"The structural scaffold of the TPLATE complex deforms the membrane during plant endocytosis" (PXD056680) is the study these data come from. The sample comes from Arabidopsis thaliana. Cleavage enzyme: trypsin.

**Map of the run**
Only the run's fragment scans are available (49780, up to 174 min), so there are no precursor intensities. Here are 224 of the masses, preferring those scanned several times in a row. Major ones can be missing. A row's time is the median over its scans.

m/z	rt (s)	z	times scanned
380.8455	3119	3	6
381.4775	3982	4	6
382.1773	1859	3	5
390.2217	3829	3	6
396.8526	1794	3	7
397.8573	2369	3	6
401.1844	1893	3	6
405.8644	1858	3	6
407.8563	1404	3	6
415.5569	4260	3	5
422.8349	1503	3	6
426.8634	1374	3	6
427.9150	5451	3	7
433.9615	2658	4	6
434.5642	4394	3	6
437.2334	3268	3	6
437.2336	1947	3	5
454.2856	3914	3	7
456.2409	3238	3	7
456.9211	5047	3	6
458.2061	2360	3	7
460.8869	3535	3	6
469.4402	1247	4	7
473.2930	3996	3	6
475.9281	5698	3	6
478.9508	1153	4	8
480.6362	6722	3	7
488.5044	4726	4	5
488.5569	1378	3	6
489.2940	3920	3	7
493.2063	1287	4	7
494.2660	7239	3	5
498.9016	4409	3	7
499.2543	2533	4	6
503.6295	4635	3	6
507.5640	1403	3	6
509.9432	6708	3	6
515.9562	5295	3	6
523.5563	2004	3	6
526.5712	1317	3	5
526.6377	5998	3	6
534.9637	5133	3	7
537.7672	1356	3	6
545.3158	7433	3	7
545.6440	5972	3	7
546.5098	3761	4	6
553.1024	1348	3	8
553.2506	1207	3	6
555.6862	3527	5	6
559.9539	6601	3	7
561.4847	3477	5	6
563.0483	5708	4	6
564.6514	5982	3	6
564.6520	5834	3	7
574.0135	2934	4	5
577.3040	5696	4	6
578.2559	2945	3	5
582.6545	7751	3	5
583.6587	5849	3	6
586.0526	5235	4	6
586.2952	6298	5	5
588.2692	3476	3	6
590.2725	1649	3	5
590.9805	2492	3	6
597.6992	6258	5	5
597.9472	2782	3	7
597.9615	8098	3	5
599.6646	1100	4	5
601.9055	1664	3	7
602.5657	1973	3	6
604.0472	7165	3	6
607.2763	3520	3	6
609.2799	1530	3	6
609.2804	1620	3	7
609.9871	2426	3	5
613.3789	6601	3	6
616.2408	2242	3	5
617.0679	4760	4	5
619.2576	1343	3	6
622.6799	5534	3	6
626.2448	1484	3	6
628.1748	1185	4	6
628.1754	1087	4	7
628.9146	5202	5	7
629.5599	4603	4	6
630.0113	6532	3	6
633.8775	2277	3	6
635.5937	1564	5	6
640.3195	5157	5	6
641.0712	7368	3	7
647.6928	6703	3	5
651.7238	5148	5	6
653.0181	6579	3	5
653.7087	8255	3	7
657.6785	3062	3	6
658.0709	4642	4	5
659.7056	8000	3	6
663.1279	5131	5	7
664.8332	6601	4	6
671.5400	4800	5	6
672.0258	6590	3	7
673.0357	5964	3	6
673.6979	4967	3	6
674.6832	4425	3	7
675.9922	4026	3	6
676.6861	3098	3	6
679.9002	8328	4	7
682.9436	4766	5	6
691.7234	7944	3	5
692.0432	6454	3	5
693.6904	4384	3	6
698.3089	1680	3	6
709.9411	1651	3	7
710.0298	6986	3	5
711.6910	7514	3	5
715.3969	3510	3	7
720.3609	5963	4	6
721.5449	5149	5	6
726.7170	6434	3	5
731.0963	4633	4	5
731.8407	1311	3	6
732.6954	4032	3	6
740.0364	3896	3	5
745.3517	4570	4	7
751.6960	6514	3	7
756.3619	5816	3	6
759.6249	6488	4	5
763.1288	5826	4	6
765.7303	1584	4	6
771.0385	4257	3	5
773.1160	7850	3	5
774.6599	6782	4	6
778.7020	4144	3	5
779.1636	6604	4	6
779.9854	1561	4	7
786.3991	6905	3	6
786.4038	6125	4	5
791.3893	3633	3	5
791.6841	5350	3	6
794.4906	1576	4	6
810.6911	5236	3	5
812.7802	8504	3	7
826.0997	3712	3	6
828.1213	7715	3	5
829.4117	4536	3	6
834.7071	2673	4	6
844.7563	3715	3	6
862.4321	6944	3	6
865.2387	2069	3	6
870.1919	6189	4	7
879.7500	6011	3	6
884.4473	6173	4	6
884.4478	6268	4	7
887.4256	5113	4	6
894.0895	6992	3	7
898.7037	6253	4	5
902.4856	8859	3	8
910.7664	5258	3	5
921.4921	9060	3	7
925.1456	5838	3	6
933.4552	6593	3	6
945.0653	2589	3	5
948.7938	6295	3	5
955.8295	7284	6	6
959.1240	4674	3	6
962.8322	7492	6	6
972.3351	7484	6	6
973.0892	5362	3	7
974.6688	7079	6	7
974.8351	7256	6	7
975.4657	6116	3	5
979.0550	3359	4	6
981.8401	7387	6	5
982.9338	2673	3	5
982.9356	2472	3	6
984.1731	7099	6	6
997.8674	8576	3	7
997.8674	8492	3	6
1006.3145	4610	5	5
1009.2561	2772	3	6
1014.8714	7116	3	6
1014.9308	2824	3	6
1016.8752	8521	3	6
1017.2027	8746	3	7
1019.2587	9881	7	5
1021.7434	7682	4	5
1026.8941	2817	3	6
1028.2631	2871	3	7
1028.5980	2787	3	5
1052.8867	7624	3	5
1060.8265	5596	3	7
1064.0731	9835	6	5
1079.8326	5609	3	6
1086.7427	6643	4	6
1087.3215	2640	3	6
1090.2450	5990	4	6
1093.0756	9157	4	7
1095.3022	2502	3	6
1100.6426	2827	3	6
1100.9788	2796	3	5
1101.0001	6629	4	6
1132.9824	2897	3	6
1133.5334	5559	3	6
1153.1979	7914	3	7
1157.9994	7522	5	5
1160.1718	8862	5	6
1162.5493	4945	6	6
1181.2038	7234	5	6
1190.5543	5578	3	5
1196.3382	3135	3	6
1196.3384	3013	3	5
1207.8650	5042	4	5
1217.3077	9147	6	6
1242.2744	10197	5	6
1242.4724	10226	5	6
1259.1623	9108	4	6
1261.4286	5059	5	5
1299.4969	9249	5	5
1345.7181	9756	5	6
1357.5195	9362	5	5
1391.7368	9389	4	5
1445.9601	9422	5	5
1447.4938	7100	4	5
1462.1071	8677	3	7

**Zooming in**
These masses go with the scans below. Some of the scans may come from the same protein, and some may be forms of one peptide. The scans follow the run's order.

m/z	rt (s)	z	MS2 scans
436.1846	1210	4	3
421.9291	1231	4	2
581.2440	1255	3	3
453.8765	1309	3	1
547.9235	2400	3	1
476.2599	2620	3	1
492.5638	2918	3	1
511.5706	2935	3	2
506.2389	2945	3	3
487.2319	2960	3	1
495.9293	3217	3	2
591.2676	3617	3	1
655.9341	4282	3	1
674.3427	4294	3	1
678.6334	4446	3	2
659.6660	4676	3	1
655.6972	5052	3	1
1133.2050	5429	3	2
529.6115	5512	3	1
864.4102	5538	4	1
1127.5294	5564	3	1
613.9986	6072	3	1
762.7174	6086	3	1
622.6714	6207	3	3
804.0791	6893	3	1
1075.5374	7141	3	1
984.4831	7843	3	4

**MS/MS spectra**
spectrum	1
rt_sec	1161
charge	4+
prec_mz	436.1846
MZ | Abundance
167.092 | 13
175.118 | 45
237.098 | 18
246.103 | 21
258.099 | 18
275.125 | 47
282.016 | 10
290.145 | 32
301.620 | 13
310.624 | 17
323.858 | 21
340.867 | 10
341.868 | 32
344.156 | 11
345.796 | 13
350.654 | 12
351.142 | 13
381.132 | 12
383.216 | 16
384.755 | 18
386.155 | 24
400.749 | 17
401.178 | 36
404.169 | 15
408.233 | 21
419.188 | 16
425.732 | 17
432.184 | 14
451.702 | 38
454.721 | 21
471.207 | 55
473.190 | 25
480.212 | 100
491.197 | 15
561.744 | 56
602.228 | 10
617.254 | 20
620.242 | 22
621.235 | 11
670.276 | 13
Candidate: HHESEYGTTH[Carbamidomethyl]SEDR - more likely than not
Identified fragments:
480.212 y8^2+
561.744 y9^2+
471.207 y8-H2O^2+
275.125 b2
175.118 y1
451.702 y7^2+
401.178 y6^2+
290.145 y2
473.190 b4-H2O
386.155 b3-H2O
620.242 b5
246.103 b4^2+
617.254 y10-H2O^2+
237.098 b4-H2O^2+
310.624 b5^2+
419.188 y3
491.197 b4
404.169 b3
301.620 b5-H2O^2+
350.654 y5^2+
602.228 b5-H2O

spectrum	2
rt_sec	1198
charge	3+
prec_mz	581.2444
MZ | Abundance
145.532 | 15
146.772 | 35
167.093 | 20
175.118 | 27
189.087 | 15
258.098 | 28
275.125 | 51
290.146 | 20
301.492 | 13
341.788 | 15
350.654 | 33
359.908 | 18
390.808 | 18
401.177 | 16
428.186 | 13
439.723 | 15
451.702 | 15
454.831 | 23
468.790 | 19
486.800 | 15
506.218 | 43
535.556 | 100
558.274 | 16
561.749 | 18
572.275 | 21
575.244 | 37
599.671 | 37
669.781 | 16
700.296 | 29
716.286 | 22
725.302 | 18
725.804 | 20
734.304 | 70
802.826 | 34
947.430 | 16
Candidate: HHESEYGTTH[Carbamidomethyl]SEDR - highly likely
Identified fragments:
535.556 y13^3+
734.304 y12^2+
275.125 b2
506.218 y4
575.244 p-H2O^3+
802.826 y13^2+
350.654 y5^2+
700.296 y5
175.118 y1
290.146 y2
725.804 y12-H2O^2+ M+1
561.749 y9^2+
725.302 y12-H2O^2+
401.177 y6^2+
669.781 y11^2+
451.702 y7^2+

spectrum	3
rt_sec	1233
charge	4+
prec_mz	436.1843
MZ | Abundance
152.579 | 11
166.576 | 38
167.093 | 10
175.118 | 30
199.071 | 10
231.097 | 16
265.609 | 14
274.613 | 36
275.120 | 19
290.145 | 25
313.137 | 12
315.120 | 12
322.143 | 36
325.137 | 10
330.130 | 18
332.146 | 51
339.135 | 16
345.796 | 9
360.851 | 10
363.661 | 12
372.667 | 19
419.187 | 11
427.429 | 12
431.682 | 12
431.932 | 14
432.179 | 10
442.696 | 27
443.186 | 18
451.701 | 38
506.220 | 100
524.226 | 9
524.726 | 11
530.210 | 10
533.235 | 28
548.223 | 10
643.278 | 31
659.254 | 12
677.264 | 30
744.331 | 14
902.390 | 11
Candidate: [Carbamidomethyl]-HHESEYGTTHSEDR - less likely / HH[Carbamidomethyl]ESEYGTTHSEDR - less likely / H[Carbamidomethyl]HESEYGTTHSEDR - less likely
The doubt is over which residue is modified.
Identified fragments for the leading candidate:
506.220 y4
332.146 b2
451.701 y8^2+
166.576 b2^2+
322.143 y5^2+
274.613 b4^2+
643.278 y5
175.118 y1
677.264 b5
533.235 y9^2+
442.696 y8-H2O^2+
290.145 y2
372.667 y6^2+
330.130 b5-H2O^2+
339.135 b5^2+
231.097 b3^2+
431.932 p-NH3^4+
265.609 b4-H2O^2+
744.331 y6
363.661 y6-H2O^2+
659.254 b5-H2O
431.682 p-H2O^4+
313.137 y5-H2O^2+
524.726 y9-H2O^2+ M+1
902.390 y8
419.187 y3
167.093 a1
548.223 b4
432.179 p-NH3^4+ M+1
530.210 b4-H2O
524.226 y9-H2O^2+

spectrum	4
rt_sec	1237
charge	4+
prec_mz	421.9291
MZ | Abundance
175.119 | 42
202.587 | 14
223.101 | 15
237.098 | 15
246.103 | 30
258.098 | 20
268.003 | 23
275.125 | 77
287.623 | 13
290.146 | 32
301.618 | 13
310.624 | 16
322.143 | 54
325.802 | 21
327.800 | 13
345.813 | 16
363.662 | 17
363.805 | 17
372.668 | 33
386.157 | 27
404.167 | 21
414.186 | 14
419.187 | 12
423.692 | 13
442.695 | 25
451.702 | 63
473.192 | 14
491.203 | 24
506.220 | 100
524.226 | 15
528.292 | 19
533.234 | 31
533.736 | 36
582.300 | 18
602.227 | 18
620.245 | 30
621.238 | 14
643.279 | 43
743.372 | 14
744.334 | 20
Compared with scan 2, the neutral mass is about 57.02 Da lighter. Shared peaks include scan 2's b2, y1, y2 and y4. Moved by the same mass, divided by the ion's charge: that scan's y5 to 643.279, y5^2+ to 322.143, y6^2+ to 372.668, y9^2+ to 533.234.
Candidate: HHESEYGTTHSEDR - almost certain
Identified fragments:
506.220 y4
275.125 b2
451.702 y8^2+
322.143 y5^2+
643.279 y5
175.119 y1
533.736 y9^2+ M+1
372.668 y6^2+
290.146 y2
533.234 y9^2+
246.103 b4^2+
620.245 b5
386.157 b3-H2O
442.695 y8-H2O^2+
491.203 b4
404.167 b3
602.227 b5-H2O
363.662 y6-H2O^2+
310.624 b5^2+
237.098 b4-H2O^2+
524.226 y9-H2O^2+
202.587 b3^2+
473.192 b4-H2O
414.186 y7-H2O^2+
301.618 b5-H2O^2+
419.187 y3

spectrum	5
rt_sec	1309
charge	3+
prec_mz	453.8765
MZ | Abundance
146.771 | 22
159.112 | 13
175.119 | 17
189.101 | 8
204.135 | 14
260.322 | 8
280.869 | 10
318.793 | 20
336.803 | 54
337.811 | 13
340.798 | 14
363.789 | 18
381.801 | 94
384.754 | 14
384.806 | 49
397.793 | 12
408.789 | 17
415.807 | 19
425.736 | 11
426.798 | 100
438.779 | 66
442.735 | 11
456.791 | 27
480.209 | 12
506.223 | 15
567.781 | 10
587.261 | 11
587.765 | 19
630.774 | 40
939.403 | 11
Candidate: VSVDNSH[Carbamidomethyl]GSTDGK - less likely
Identified fragments:
630.774 y12^2+
204.135 y2
159.112 a2
480.209 y9^2+
587.261 y11^2+

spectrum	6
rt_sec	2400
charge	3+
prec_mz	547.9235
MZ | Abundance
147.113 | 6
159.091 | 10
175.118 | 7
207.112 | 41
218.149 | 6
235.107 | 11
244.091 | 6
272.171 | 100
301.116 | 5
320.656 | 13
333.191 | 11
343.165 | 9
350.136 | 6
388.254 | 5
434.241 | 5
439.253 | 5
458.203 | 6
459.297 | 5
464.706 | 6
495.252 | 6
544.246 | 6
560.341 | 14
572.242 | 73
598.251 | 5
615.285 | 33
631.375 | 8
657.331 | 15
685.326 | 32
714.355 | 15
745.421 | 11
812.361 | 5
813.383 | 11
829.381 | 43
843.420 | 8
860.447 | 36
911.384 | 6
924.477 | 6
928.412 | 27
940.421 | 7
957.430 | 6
Candidate: DRDANIQDVNNDPR - almost certain
Identified fragments:
272.171 y2
572.242 b5
829.381 y7
615.285 y5
685.326 b6
928.412 b8
657.331 a6
714.355 y6
813.383 b7
343.165 b6^2+
940.421 y8-NH3
175.118 y1
957.430 y8
464.706 b8^2+
244.091 int. QD
458.203 b4
544.246 a5
911.384 b8-NH3
812.361 y7-NH3
301.116 int. DAN
598.251 y5-NH3

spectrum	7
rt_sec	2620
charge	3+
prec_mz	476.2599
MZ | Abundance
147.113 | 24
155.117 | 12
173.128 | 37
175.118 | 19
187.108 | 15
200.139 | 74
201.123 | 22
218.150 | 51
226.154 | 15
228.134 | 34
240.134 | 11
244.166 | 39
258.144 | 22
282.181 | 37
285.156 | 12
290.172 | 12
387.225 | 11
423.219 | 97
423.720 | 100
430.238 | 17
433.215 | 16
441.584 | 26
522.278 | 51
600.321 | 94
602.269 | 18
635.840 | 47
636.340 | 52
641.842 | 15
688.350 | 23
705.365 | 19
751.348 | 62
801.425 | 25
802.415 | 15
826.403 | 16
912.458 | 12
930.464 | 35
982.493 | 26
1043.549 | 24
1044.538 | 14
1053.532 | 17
Candidate: [Carbamidomethyl]-VAGVLETNRPDAK - highly likely
Identified fragments:
600.321 y11^2+
200.139 a2
636.340 y12^2+ M+1
218.150 y2
522.278 y9^2+
635.840 y12^2+
930.464 y8
228.134 b2
801.425 y7
147.113 y1
1043.549 y9
201.123 y2-NH3
285.156 b3
912.458 y8-H2O

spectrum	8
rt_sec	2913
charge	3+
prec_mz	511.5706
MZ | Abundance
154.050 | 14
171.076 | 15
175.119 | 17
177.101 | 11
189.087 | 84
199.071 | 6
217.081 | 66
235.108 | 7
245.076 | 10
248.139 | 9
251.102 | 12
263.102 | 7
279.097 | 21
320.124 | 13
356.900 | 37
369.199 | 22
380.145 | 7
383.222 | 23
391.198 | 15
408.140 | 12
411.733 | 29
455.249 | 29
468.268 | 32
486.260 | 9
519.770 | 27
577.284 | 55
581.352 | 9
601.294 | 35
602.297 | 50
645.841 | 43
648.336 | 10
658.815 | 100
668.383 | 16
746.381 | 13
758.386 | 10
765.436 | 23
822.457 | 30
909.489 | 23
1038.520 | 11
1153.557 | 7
Candidate: SEYDESGPSIVH[Carbamidomethyl]R - highly likely
Identified fragments:
658.815 y11^2+
189.087 a2
217.081 b2
577.284 y10^2+
468.268 y3
822.457 y7
455.249 y8^2+
411.733 y7^2+
519.770 y9^2+
909.489 y8
765.436 y6
383.222 y6^2+
369.199 y2
279.097 int. YD
175.119 y1
668.383 y5
251.102 int. YD-CO
408.140 int. EYD
245.076 int. DE
581.352 y4
1153.557 y10
380.145 b3
199.071 b2-H2O

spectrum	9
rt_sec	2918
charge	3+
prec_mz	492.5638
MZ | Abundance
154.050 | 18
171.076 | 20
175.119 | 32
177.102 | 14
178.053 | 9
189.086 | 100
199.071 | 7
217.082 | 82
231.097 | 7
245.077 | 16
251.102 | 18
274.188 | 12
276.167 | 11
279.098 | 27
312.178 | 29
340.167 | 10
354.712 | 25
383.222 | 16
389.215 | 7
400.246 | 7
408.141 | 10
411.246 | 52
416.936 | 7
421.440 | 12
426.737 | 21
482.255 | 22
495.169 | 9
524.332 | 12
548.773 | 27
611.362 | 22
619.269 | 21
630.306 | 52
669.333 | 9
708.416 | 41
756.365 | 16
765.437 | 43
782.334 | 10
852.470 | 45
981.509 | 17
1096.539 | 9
Against scan 8, the neutral mass is about 57.02 Da lighter. Shared peaks include that scan's b2 and y1. Shifted by that mass: scan 8's y2 to 312.178, y3 to 411.246, y4 to 524.332, y5 to 611.362, y6 to 708.416.
Candidate: SEYDESGPSIVHR - almost certain
Identified fragments:
189.086 a2
217.082 b2
411.246 y3
630.306 y11^2+
852.470 y8
765.437 y7
708.416 y6
175.119 y1
312.178 y2
279.098 int. YD
548.773 y10^2+
354.712 y6^2+
482.255 y9-H2O^2+
611.362 y5
426.737 y8^2+
251.102 int. YD-CO
981.509 y9
245.077 int. DE
383.222 y7^2+
524.332 y4
408.141 int. EYD
1096.539 y10
495.169 b4
199.071 b2-H2O

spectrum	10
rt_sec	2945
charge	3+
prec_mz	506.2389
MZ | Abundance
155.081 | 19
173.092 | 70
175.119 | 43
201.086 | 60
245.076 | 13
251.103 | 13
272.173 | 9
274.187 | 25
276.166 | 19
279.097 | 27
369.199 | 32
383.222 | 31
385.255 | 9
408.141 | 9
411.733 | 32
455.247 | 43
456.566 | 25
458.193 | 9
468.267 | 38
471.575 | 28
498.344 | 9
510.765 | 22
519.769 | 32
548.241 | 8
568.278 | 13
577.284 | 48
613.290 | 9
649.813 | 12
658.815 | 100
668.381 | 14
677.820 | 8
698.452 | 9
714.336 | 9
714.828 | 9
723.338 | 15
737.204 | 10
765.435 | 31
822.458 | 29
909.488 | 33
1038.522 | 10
Candidate: AEYDESGPSIVH[Carbamidomethyl]R - highly likely
Identified fragments:
658.815 y11^2+
173.092 a2
201.086 b2
577.284 y10^2+
455.247 y8^2+
175.119 y1
468.267 y3
909.488 y8
411.733 y7^2+
519.769 y9^2+
369.199 y2
765.435 y6
383.222 y6^2+
822.458 y7
279.097 int. YD
510.765 y9-H2O^2+
155.081 int. GP
723.338 y12^2+
668.381 y5
251.103 int. YD-CO
568.278 y10-H2O^2+
245.076 int. DE
649.813 y11-H2O^2+
1038.522 y9
408.141 int. EYD
714.828 y12-NH3^2+
714.336 y12-H2O^2+

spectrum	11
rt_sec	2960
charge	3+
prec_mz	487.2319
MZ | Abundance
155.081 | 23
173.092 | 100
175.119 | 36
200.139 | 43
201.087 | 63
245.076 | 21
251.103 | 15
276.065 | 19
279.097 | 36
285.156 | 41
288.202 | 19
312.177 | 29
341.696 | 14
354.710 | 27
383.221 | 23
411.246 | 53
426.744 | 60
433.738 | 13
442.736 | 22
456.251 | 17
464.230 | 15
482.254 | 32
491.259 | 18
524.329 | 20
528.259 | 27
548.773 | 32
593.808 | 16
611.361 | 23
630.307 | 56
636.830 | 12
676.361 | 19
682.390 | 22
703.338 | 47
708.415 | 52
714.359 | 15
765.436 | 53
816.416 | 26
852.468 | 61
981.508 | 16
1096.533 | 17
Compared with scan 10, the neutral mass is about 57.02 Da lighter. Shared peaks include scan 10's b2 and y1. Shifted by that mass, divided by the ion's charge: scan 10's y2 to 312.177, y3 to 411.246, y5 to 611.361, y6 to 708.415, y6^2+ to 354.710.
Candidate: AEYDESGPSIVHR - almost certain
Identified fragments:
173.092 a2
201.087 b2
852.468 y8
630.307 y11^2+
765.436 y7
411.246 y3
708.415 y6
279.097 int. YD
175.119 y1
548.773 y10^2+
482.254 y9-H2O^2+
312.177 y2
354.710 y6^2+
383.221 y7^2+
155.081 int. GP
611.361 y5
245.076 int. DE
524.329 y4
491.259 y9^2+
1096.533 y10
981.508 y9
251.103 int. YD-CO

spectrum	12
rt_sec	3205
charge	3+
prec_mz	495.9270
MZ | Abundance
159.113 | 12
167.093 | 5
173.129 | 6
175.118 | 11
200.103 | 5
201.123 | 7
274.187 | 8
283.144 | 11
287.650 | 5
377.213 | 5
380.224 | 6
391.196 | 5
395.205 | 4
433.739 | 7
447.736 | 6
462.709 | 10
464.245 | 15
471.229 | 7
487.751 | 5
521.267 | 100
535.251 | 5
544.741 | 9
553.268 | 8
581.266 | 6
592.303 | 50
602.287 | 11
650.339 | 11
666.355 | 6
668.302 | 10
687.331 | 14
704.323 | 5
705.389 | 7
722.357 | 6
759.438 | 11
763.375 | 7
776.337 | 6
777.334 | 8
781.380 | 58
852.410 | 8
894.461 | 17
Candidate: LSH[Carbamidomethyl]SALDLAGSTTR - more likely than not / [Carbamidomethyl]-LSHSALDLAGSTTR - less likely
The doubt is over which residue is modified.
Identified fragments for the leading candidate:
521.267 y5
781.380 b7
592.303 y6
894.461 b8
464.245 y4
175.118 y1
553.268 b5
705.389 y7
763.375 b7-H2O
201.123 b2
666.355 b6
447.736 b8^2+
173.129 a2
287.650 y6-H2O^2+
377.213 y3
391.196 b7^2+
395.205 b3

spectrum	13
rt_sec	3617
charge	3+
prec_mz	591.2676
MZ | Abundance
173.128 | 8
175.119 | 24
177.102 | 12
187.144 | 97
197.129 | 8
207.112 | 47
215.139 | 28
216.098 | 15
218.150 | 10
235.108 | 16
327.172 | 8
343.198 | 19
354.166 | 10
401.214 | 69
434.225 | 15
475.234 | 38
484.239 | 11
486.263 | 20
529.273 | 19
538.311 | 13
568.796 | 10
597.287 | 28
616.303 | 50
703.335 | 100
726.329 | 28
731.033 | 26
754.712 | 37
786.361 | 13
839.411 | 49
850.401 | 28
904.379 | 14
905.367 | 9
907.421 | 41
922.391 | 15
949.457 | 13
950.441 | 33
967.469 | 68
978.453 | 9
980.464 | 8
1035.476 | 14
Candidate: SFNTSEAGAGFSSQPER - almost certain
Identified fragments:
703.335 y6
401.214 y3
616.303 y5
207.112 a2
907.421 y8
850.401 y7
175.119 y1
529.273 y4
235.108 b2
216.098 int. NT
922.391 b10
1035.476 y10
904.379 b10-H2O
978.453 y9
905.367 b10-NH3

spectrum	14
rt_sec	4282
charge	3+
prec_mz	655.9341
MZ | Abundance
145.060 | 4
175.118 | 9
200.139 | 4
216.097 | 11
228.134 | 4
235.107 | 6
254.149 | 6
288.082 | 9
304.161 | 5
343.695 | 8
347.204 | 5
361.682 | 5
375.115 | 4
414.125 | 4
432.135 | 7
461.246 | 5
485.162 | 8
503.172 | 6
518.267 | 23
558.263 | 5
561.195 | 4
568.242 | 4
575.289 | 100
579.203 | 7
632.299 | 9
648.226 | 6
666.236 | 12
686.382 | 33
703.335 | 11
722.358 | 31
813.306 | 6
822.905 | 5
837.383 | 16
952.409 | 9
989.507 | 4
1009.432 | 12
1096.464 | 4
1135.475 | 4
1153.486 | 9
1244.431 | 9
Candidate: SQDGDYFGSGDDFGGNTAR - almost certain
Identified fragments:
575.289 y6
722.358 y7
518.267 y5
837.383 y8
1009.432 y10
666.236 b6
216.097 b2
952.409 y9
1153.486 y12
288.082 int. DGD
1244.431 b12
175.118 y1
485.162 b5-H2O
503.172 b5
648.226 b6-H2O
813.306 b7
461.246 y4
347.204 y3
361.682 y7^2+
558.263 y6-NH3
1096.464 y11
375.115 int. SGDD
1135.475 y12-H2O
145.060 int. GS
568.242 y12-H2O^2+

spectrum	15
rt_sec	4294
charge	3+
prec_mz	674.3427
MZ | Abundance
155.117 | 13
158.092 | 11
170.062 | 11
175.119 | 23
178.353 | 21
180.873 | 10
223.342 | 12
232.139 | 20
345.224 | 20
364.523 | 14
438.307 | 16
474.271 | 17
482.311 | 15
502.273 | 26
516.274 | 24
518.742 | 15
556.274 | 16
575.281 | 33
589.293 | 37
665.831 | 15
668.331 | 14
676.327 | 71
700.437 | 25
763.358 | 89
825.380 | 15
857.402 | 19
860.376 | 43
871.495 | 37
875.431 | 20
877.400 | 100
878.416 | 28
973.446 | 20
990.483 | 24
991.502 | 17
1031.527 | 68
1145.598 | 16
Candidate: KPVLYVGGGC[Carbamidomethyl]LNSSDELGR - almost certain
Identified fragments:
877.400 y8
763.358 y7
676.327 y6
1031.527 b10
860.376 y8-NH3
589.293 y5
871.495 b9
700.437 b6
516.274 b10^2+
990.483 y9
175.119 y1
232.139 y2
345.224 y3
474.271 y4
438.307 b4
668.331 p-H2O^3+
158.092 y1-NH3

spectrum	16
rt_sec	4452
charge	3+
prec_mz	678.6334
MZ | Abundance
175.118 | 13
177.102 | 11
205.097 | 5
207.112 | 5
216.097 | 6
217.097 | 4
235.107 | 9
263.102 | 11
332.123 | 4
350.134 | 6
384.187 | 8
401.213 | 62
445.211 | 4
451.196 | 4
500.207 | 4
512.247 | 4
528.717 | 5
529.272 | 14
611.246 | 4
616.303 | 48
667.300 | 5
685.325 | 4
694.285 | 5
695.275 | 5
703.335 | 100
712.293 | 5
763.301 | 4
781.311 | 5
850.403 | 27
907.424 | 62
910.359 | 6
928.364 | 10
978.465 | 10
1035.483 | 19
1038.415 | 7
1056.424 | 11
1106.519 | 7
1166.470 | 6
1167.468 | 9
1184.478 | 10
Relative to scan 13, this peptide measures about 262.10 Da heavier. Shared peaks include scan 13's y3, y4, y5, y6, y7, y8, y9 and y10. Shifted by that mass: that scan's b10 to 1184.478 (b12 here).
Candidate: FDSFNTSEAGAGFSSQPER - almost certain
Identified fragments:
703.335 y6
401.213 y3
907.424 y8
616.303 y5
850.403 y7
1035.483 y10
529.272 y4
175.118 y1
177.102 int. GF-CO
263.102 b2
1056.424 b10
1184.478 b12
928.364 b8
978.465 y9
235.107 a2
1167.468 b12-H2O M+1
384.187 y3-NH3
1038.415 b10-H2O
1106.519 y11
910.359 b8-H2O
216.097 int. NT
1166.470 b12-H2O
350.134 b3
781.311 b7-H2O
712.293 b6
205.097 int. GF
694.285 b6-H2O
611.246 b5
332.123 b3-H2O
512.247 y4-NH3
685.325 y6-H2O
445.211 y8-H2O^2+

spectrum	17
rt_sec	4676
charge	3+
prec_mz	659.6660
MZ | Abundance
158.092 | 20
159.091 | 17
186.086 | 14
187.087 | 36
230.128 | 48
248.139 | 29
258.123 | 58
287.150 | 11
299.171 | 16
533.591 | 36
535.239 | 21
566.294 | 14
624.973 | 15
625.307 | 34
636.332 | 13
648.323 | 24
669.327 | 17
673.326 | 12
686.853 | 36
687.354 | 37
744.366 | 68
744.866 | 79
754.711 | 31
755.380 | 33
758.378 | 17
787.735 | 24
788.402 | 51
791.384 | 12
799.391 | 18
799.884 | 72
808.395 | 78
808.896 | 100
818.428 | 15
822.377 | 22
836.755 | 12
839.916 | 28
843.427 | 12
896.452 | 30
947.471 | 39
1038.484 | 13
Candidate: NALYAVH[Carbamidomethyl]LDYGSSPVGTR - about even
Identified fragments:
896.452 y16^2+
839.916 y15^2+
158.092 a2
758.378 y14^2+
299.171 b3
186.086 b2
1038.484 y10
673.326 y12^2+

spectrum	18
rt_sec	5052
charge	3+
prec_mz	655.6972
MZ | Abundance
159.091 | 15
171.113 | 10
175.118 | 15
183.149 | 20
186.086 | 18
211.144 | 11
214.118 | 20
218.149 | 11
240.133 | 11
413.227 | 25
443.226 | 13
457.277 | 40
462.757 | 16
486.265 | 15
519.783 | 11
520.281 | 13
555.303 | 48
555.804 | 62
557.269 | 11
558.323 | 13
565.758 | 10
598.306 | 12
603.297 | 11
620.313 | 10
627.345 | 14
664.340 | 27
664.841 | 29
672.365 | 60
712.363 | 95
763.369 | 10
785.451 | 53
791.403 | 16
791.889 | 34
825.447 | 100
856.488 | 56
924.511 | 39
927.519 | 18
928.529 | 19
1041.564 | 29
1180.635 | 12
Candidate: RDLTPEIVNAALNTPAAAK - almost certain
Identified fragments:
825.447 b7
712.363 b6
555.804 b10^2+ M+1
672.365 y7
856.488 y9
785.451 y8
555.303 b10^2+
457.277 y5
924.511 b8
1041.564 y11
413.227 b7^2+
214.118 int. VN
928.529 y10 M+1
927.519 y10
186.086 int. NA
462.757 b8^2+
486.265 b4
520.281 b9^2+ M+1
558.323 y6
1180.635 b11
240.133 int. PAA
519.783 b9^2+
218.149 y2

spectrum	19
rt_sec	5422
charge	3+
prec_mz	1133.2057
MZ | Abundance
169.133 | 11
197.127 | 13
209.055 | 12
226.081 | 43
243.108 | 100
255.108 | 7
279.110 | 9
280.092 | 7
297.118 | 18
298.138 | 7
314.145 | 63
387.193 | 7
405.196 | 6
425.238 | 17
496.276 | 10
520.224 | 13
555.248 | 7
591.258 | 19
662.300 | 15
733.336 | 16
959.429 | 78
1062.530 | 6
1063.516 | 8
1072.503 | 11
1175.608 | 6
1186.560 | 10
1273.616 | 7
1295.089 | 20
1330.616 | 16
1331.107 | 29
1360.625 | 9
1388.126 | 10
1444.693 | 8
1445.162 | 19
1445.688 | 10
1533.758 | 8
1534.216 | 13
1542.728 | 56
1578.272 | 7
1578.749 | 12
Candidate: NQAPVLDAPFANHLGNGYSASSNLPEAAADEEK - highly likely
Identified fragments:
243.108 b2
959.429 y9
314.145 b3
1542.728 y30^2+
226.081 b2-NH3
1331.107 y26^2+ M+1
1295.089 y25^2+
591.258 y5
297.118 b3-NH3
425.238 int. PVLD
733.336 y7
1330.616 y26^2+
662.300 y6
197.127 int. PV
1534.216 y30-NH3^2+
520.224 y4
1072.503 y10
169.133 int. PV-CO
496.276 int. PVLDA
1388.126 y27^2+
1186.560 y11
1360.625 y13
1444.693 y28^2+
298.138 int. PEA
1578.272 y31^2+
387.193 y3-H2O
405.196 y3

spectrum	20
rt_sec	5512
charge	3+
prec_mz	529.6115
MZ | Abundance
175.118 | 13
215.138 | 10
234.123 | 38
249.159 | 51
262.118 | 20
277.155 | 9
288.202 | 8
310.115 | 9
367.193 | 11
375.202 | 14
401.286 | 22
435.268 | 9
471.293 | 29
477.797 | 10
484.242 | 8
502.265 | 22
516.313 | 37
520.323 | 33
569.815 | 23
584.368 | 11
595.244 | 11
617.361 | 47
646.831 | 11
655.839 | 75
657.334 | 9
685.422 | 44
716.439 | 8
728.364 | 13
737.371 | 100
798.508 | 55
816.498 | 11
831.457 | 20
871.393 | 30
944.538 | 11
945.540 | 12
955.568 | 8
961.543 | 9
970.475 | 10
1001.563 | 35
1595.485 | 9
Candidate: LYGDHGLDVTDLIR - almost certain
Identified fragments:
737.371 y13^2+
655.839 y12^2+
249.159 a2
617.361 y5
516.313 y4
1001.563 y9
871.393 b8
569.815 y10^2+
401.286 y3
831.457 y7
175.118 y1
728.364 y13-H2O^2+
945.540 y8 M+1
944.538 y8
646.831 y12-H2O^2+
310.115 int. GDH
277.155 b2
288.202 y2

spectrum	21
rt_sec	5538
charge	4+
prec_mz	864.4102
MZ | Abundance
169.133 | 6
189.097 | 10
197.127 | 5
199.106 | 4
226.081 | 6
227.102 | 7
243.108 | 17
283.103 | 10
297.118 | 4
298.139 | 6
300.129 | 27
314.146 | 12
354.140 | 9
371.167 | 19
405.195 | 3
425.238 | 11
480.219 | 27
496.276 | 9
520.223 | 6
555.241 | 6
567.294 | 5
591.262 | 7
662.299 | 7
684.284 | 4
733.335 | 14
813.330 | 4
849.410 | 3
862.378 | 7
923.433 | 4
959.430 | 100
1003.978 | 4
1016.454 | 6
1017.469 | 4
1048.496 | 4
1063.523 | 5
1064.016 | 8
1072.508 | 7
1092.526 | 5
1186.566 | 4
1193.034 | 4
Candidate: [Carbamidomethyl]-NQAPVLDAPFANHLGNGYSASSNLPEAAADEEK - less likely
Identified fragments:
959.430 y9
480.219 y9^2+
300.129 b2
371.167 b3
733.335 y7
425.238 int. PVLD
283.103 b2-NH3
496.276 int. PVLDA
354.140 b3-NH3
662.299 y6
591.262 y5
1072.508 y10
862.378 y8
227.102 int. PE
555.241 int. PEAAAD
298.139 int. PEA
520.223 y4
169.133 int. PV-CO
197.127 int. PV
567.294 b5
1003.978 b19-NH3^2+
1186.566 y11
199.106 int. PE-CO
405.195 y3
849.410 b8-NH3

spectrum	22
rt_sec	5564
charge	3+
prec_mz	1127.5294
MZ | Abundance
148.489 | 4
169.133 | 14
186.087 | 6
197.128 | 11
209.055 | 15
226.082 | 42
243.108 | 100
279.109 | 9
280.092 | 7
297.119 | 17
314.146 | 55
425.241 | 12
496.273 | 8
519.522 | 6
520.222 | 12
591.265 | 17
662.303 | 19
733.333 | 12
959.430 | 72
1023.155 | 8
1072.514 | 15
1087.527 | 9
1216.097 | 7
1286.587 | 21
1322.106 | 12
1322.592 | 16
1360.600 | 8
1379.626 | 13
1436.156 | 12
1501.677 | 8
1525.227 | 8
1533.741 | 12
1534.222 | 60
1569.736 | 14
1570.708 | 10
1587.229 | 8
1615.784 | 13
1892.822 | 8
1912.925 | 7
Candidate: NQAPVLDAPFANHLGNGYSASSN[Ammonia-loss]LPEAAADEEK - less likely / NQAPVLDAPFANHLGN[Ammonia-loss]GYSASSNLPEAAADEEK - less likely / NQAPVLDAPFAN[Ammonia-loss]HLGNGYSASSNLPEAAADEEK - less likely
The doubt is over which residue is modified.
Identified fragments for the leading candidate:
243.108 b2
959.430 y9
1534.222 y30^2+
314.146 b3
226.082 b2-NH3
1286.587 y25^2+
662.303 y6
297.119 b3-NH3
591.265 y5
1072.514 y10
1569.736 y31^2+
169.133 int. PV-CO
1379.626 y27^2+
1436.156 y28^2+
1322.106 y26^2+
520.222 y4
733.333 y7
425.241 int. PVLD
197.128 int. PV
1525.227 y30-H2O^2+
1023.155 y30^3+
1501.677 y15
1892.822 y19
186.087 int. AN

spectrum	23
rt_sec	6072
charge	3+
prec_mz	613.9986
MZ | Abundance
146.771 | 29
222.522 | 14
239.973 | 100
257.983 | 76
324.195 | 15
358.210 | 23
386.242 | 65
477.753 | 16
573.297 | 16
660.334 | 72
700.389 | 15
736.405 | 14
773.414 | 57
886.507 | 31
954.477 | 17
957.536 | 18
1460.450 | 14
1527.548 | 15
Candidate: ELVADAVNAAILSTNPNK - highly likely
Identified fragments:
660.334 y6
773.414 y7
886.507 y8
358.210 y3
957.536 y9
954.477 b10
573.297 y5
324.195 b3-H2O

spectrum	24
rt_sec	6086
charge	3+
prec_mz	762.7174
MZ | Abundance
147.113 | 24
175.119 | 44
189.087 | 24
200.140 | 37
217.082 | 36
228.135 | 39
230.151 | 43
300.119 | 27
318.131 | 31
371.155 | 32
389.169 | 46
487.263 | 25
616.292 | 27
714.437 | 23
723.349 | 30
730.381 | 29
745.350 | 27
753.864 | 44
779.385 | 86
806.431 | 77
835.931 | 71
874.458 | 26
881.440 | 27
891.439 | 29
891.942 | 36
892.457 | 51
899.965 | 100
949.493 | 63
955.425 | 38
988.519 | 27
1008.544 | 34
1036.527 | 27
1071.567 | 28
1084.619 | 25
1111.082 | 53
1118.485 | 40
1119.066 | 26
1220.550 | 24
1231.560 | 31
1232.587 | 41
Candidate: TDTAVQILNVLYH[Carbamidomethyl]NC[Carbamidomethyl]PSQR - more likely than not
Identified fragments:
899.965 y14^2+
779.385 y12^2+
835.931 y13^2+
949.493 y15^2+
389.169 b4
175.119 y1
1118.485 y8
228.135 int. VQ
955.425 y7
200.140 int. VQ-CO
217.082 b2
891.942 b15-NH3^2+
371.155 b4-H2O
1231.560 y9
318.131 b3
891.439 b15-H2O^2+
300.119 b3-H2O
616.292 b6
487.263 y4
189.087 a2

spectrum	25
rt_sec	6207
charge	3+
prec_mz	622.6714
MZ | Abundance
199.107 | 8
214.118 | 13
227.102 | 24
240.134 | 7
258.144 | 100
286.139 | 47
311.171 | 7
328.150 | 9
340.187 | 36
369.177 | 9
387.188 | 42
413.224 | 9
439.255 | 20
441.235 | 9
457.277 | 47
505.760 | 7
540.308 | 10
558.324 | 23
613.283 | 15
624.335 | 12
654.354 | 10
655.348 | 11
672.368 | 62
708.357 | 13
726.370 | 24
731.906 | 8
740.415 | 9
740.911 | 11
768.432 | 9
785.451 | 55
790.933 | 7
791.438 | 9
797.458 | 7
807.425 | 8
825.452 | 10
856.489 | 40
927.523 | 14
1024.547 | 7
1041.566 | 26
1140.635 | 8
Candidate: [Carbamidomethyl]-DLTPEIVNAALNTPAAAK - about even / D[Carbamidomethyl]LTPEIVNAALNTPAAAK - less likely
The doubt is over which residue is modified.
Identified fragments for the leading candidate:
258.144 a2
672.368 y7
785.451 y8
286.139 b2
457.277 y5
387.188 b3
856.489 y9
340.187 int. PEI
1041.566 y11
726.370 b6
227.102 int. PE
558.324 y6
439.255 int. PEIV
613.283 b5
927.523 y10
708.357 b6-H2O
214.118 int. VN
624.335 int. PEIVNA
740.911 y15^2+ M+1
654.354 y7-H2O
441.235 int. LTPE
328.150 int. TPE
740.415 y15^2+
768.432 y8-NH3
791.438 y16^2+ M+1
369.177 b3-H2O
1140.635 y12
807.425 b7-H2O
731.906 y15-NH3^2+
199.107 int. TP
1024.547 y11-NH3
311.171 int. PAAA
790.933 y16^2+
240.134 int. PAA

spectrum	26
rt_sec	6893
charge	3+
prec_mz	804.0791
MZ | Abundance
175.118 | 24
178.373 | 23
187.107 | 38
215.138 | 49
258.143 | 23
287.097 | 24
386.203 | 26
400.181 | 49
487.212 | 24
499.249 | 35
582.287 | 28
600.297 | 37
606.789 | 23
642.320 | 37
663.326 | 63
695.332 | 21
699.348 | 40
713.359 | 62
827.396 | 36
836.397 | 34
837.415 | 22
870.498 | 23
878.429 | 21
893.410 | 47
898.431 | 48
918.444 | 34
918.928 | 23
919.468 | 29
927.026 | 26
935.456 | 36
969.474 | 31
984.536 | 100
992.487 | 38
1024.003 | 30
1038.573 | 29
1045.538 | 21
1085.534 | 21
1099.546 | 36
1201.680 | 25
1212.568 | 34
Candidate: SVAQQQAGGAADQLASLSLGDNIVP - highly likely
Identified fragments:
713.359 b7
215.138 y2
400.181 int. LGDN
898.431 b10
187.107 b2
642.320 b6
827.396 b9
1212.568 b13
969.474 b11
386.203 b4
287.097 int. GDN
258.143 b3

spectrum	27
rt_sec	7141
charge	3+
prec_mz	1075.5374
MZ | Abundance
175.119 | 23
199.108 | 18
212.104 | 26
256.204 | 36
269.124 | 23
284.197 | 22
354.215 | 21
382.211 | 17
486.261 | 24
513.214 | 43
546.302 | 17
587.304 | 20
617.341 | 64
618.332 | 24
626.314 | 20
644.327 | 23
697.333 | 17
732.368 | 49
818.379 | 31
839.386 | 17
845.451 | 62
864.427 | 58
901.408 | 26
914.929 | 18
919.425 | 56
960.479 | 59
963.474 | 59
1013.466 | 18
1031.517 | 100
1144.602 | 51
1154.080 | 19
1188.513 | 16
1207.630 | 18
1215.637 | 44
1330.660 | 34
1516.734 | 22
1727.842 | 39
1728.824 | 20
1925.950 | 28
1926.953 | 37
Candidate: not identified

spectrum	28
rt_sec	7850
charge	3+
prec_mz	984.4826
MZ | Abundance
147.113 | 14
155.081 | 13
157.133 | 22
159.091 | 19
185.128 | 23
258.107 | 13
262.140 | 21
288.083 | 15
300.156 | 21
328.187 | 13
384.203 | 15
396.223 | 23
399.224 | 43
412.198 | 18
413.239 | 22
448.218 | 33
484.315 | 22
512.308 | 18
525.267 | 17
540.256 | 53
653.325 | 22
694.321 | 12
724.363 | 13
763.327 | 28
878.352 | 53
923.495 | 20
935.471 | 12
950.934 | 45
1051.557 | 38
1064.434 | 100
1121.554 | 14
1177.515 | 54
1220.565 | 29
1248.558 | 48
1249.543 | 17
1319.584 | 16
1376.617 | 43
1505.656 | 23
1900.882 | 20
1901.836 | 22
Candidate: ALVDLPAGWQPGIQEGAALWDEE[Carbamidomethyl]WDK - about even / ALVDLPAGWQPGIQEGAALWDE[Carbamidomethyl]EWDK - less likely
The doubt is over which residue is modified.
Identified fragments for the leading candidate:
1064.434 y7
1177.515 y8
878.352 y6
540.256 int. PAGWQ
1248.558 y9
950.934 y16^2+
399.224 b4
1376.617 y11
1051.557 b10
448.218 y3
1220.565 y21^2+
763.327 y5
185.128 b2
1505.656 y12
396.223 int. QPGI
484.315 a5
157.133 a2
262.140 y2
1900.882 y16
923.495 b9
159.091 W immonium
512.308 b5
412.198 int. WQP
525.267 int. PGIQE
1319.584 y10
147.113 y1
155.081 int. PG
258.107 int. QE
328.187 int. LVD

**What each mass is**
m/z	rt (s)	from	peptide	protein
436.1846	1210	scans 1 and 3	HHESEYGTTH[Carbamidomethyl]SEDR (uncertain)	ATEH1, if the peptide is right
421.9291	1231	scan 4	HHESEYGTTHSEDR	ATEH1
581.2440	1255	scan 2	HHESEYGTTH[Carbamidomethyl]SEDR	ATEH1
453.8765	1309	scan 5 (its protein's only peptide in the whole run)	VSVDNSH[Carbamidomethyl]GSTDGK (only a guess)	hypothetical protein (A0A7G2EET5), if the peptide is right (rests on one peptide)
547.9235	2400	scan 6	DRDANIQDVNNDPR	VCS
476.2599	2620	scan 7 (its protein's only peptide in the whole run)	[Carbamidomethyl]-VAGVLETNRPDAK	RPN7 (rests on one peptide)
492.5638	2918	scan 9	SEYDESGPSIVHR	ACT7
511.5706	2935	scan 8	SEYDESGPSIVH[Carbamidomethyl]R	ACT7
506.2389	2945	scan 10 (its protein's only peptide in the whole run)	AEYDESGPSIVH[Carbamidomethyl]R	ACT11 (or a close relative) (rests on one peptide)
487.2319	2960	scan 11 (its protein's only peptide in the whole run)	AEYDESGPSIVHR	ACT11 (or a close relative) (rests on one peptide)
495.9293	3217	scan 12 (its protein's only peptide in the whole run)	LSH[Carbamidomethyl]SALDLAGSTTR (site uncertain)	hypothetical protein (A0A7G2EET5) (rests on one peptide)
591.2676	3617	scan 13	SFNTSEAGAGFSSQPER	ATEH1
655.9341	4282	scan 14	SQDGDYFGSGDDFGGNTAR	ATEH1
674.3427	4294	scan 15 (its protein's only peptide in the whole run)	KPVLYVGGGC[Carbamidomethyl]LNSSDELGR	ALS (rests on one peptide)
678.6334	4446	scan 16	FDSFNTSEAGAGFSSQPER	ATEH1
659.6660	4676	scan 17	NALYAVH[Carbamidomethyl]LDYGSSPVGTR (only a guess)	VCS, if the peptide is right
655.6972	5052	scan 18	RDLTPEIVNAALNTPAAAK	ATEH1
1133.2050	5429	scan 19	NQAPVLDAPFANHLGNGYSASSNLPEAAADEEK	ATEH1
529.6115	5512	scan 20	LYGDHGLDVTDLIR	SNL2
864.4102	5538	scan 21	[Carbamidomethyl]-NQAPVLDAPFANHLGNGYSASSNLPEAAADEEK (only a guess)	ATEH1, if the peptide is right
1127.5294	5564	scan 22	NQAPVLDAPFANHLGNGYSASSN[Ammonia-loss]LPEAAADEEK (only a guess)	ATEH1, if the peptide is right
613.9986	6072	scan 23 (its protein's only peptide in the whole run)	ELVADAVNAAILSTNPNK	RANBPM (rests on one peptide)
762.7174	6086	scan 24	TDTAVQILNVLYH[Carbamidomethyl]NC[Carbamidomethyl]PSQR (uncertain)	EMB2765 (A0A178VV92), if the peptide is right
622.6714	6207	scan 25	[Carbamidomethyl]-DLTPEIVNAALNTPAAAK (only a guess)	ATEH1, if the peptide is right
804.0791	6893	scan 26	SVAQQQAGGAADQLASLSLGDNIVP	PAB8
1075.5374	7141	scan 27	unassigned	-
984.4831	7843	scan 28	ALVDLPAGWQPGIQEGAALWDEE[Carbamidomethyl]WDK (only a guess)	ATEH1, if the peptide is right

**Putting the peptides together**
- Scans 2, 4, 13, 14, 16, 18 and 19: 6 peptides of Calcium-binding EF hand family protein (ATEH1, Q9LM78). These scans cover residues 79-97, 508-540, 759-772, 826-844 and 898-916 of its 1019 residues. Scans 1, 3, 21, 22, 25 and 28 may belong here too.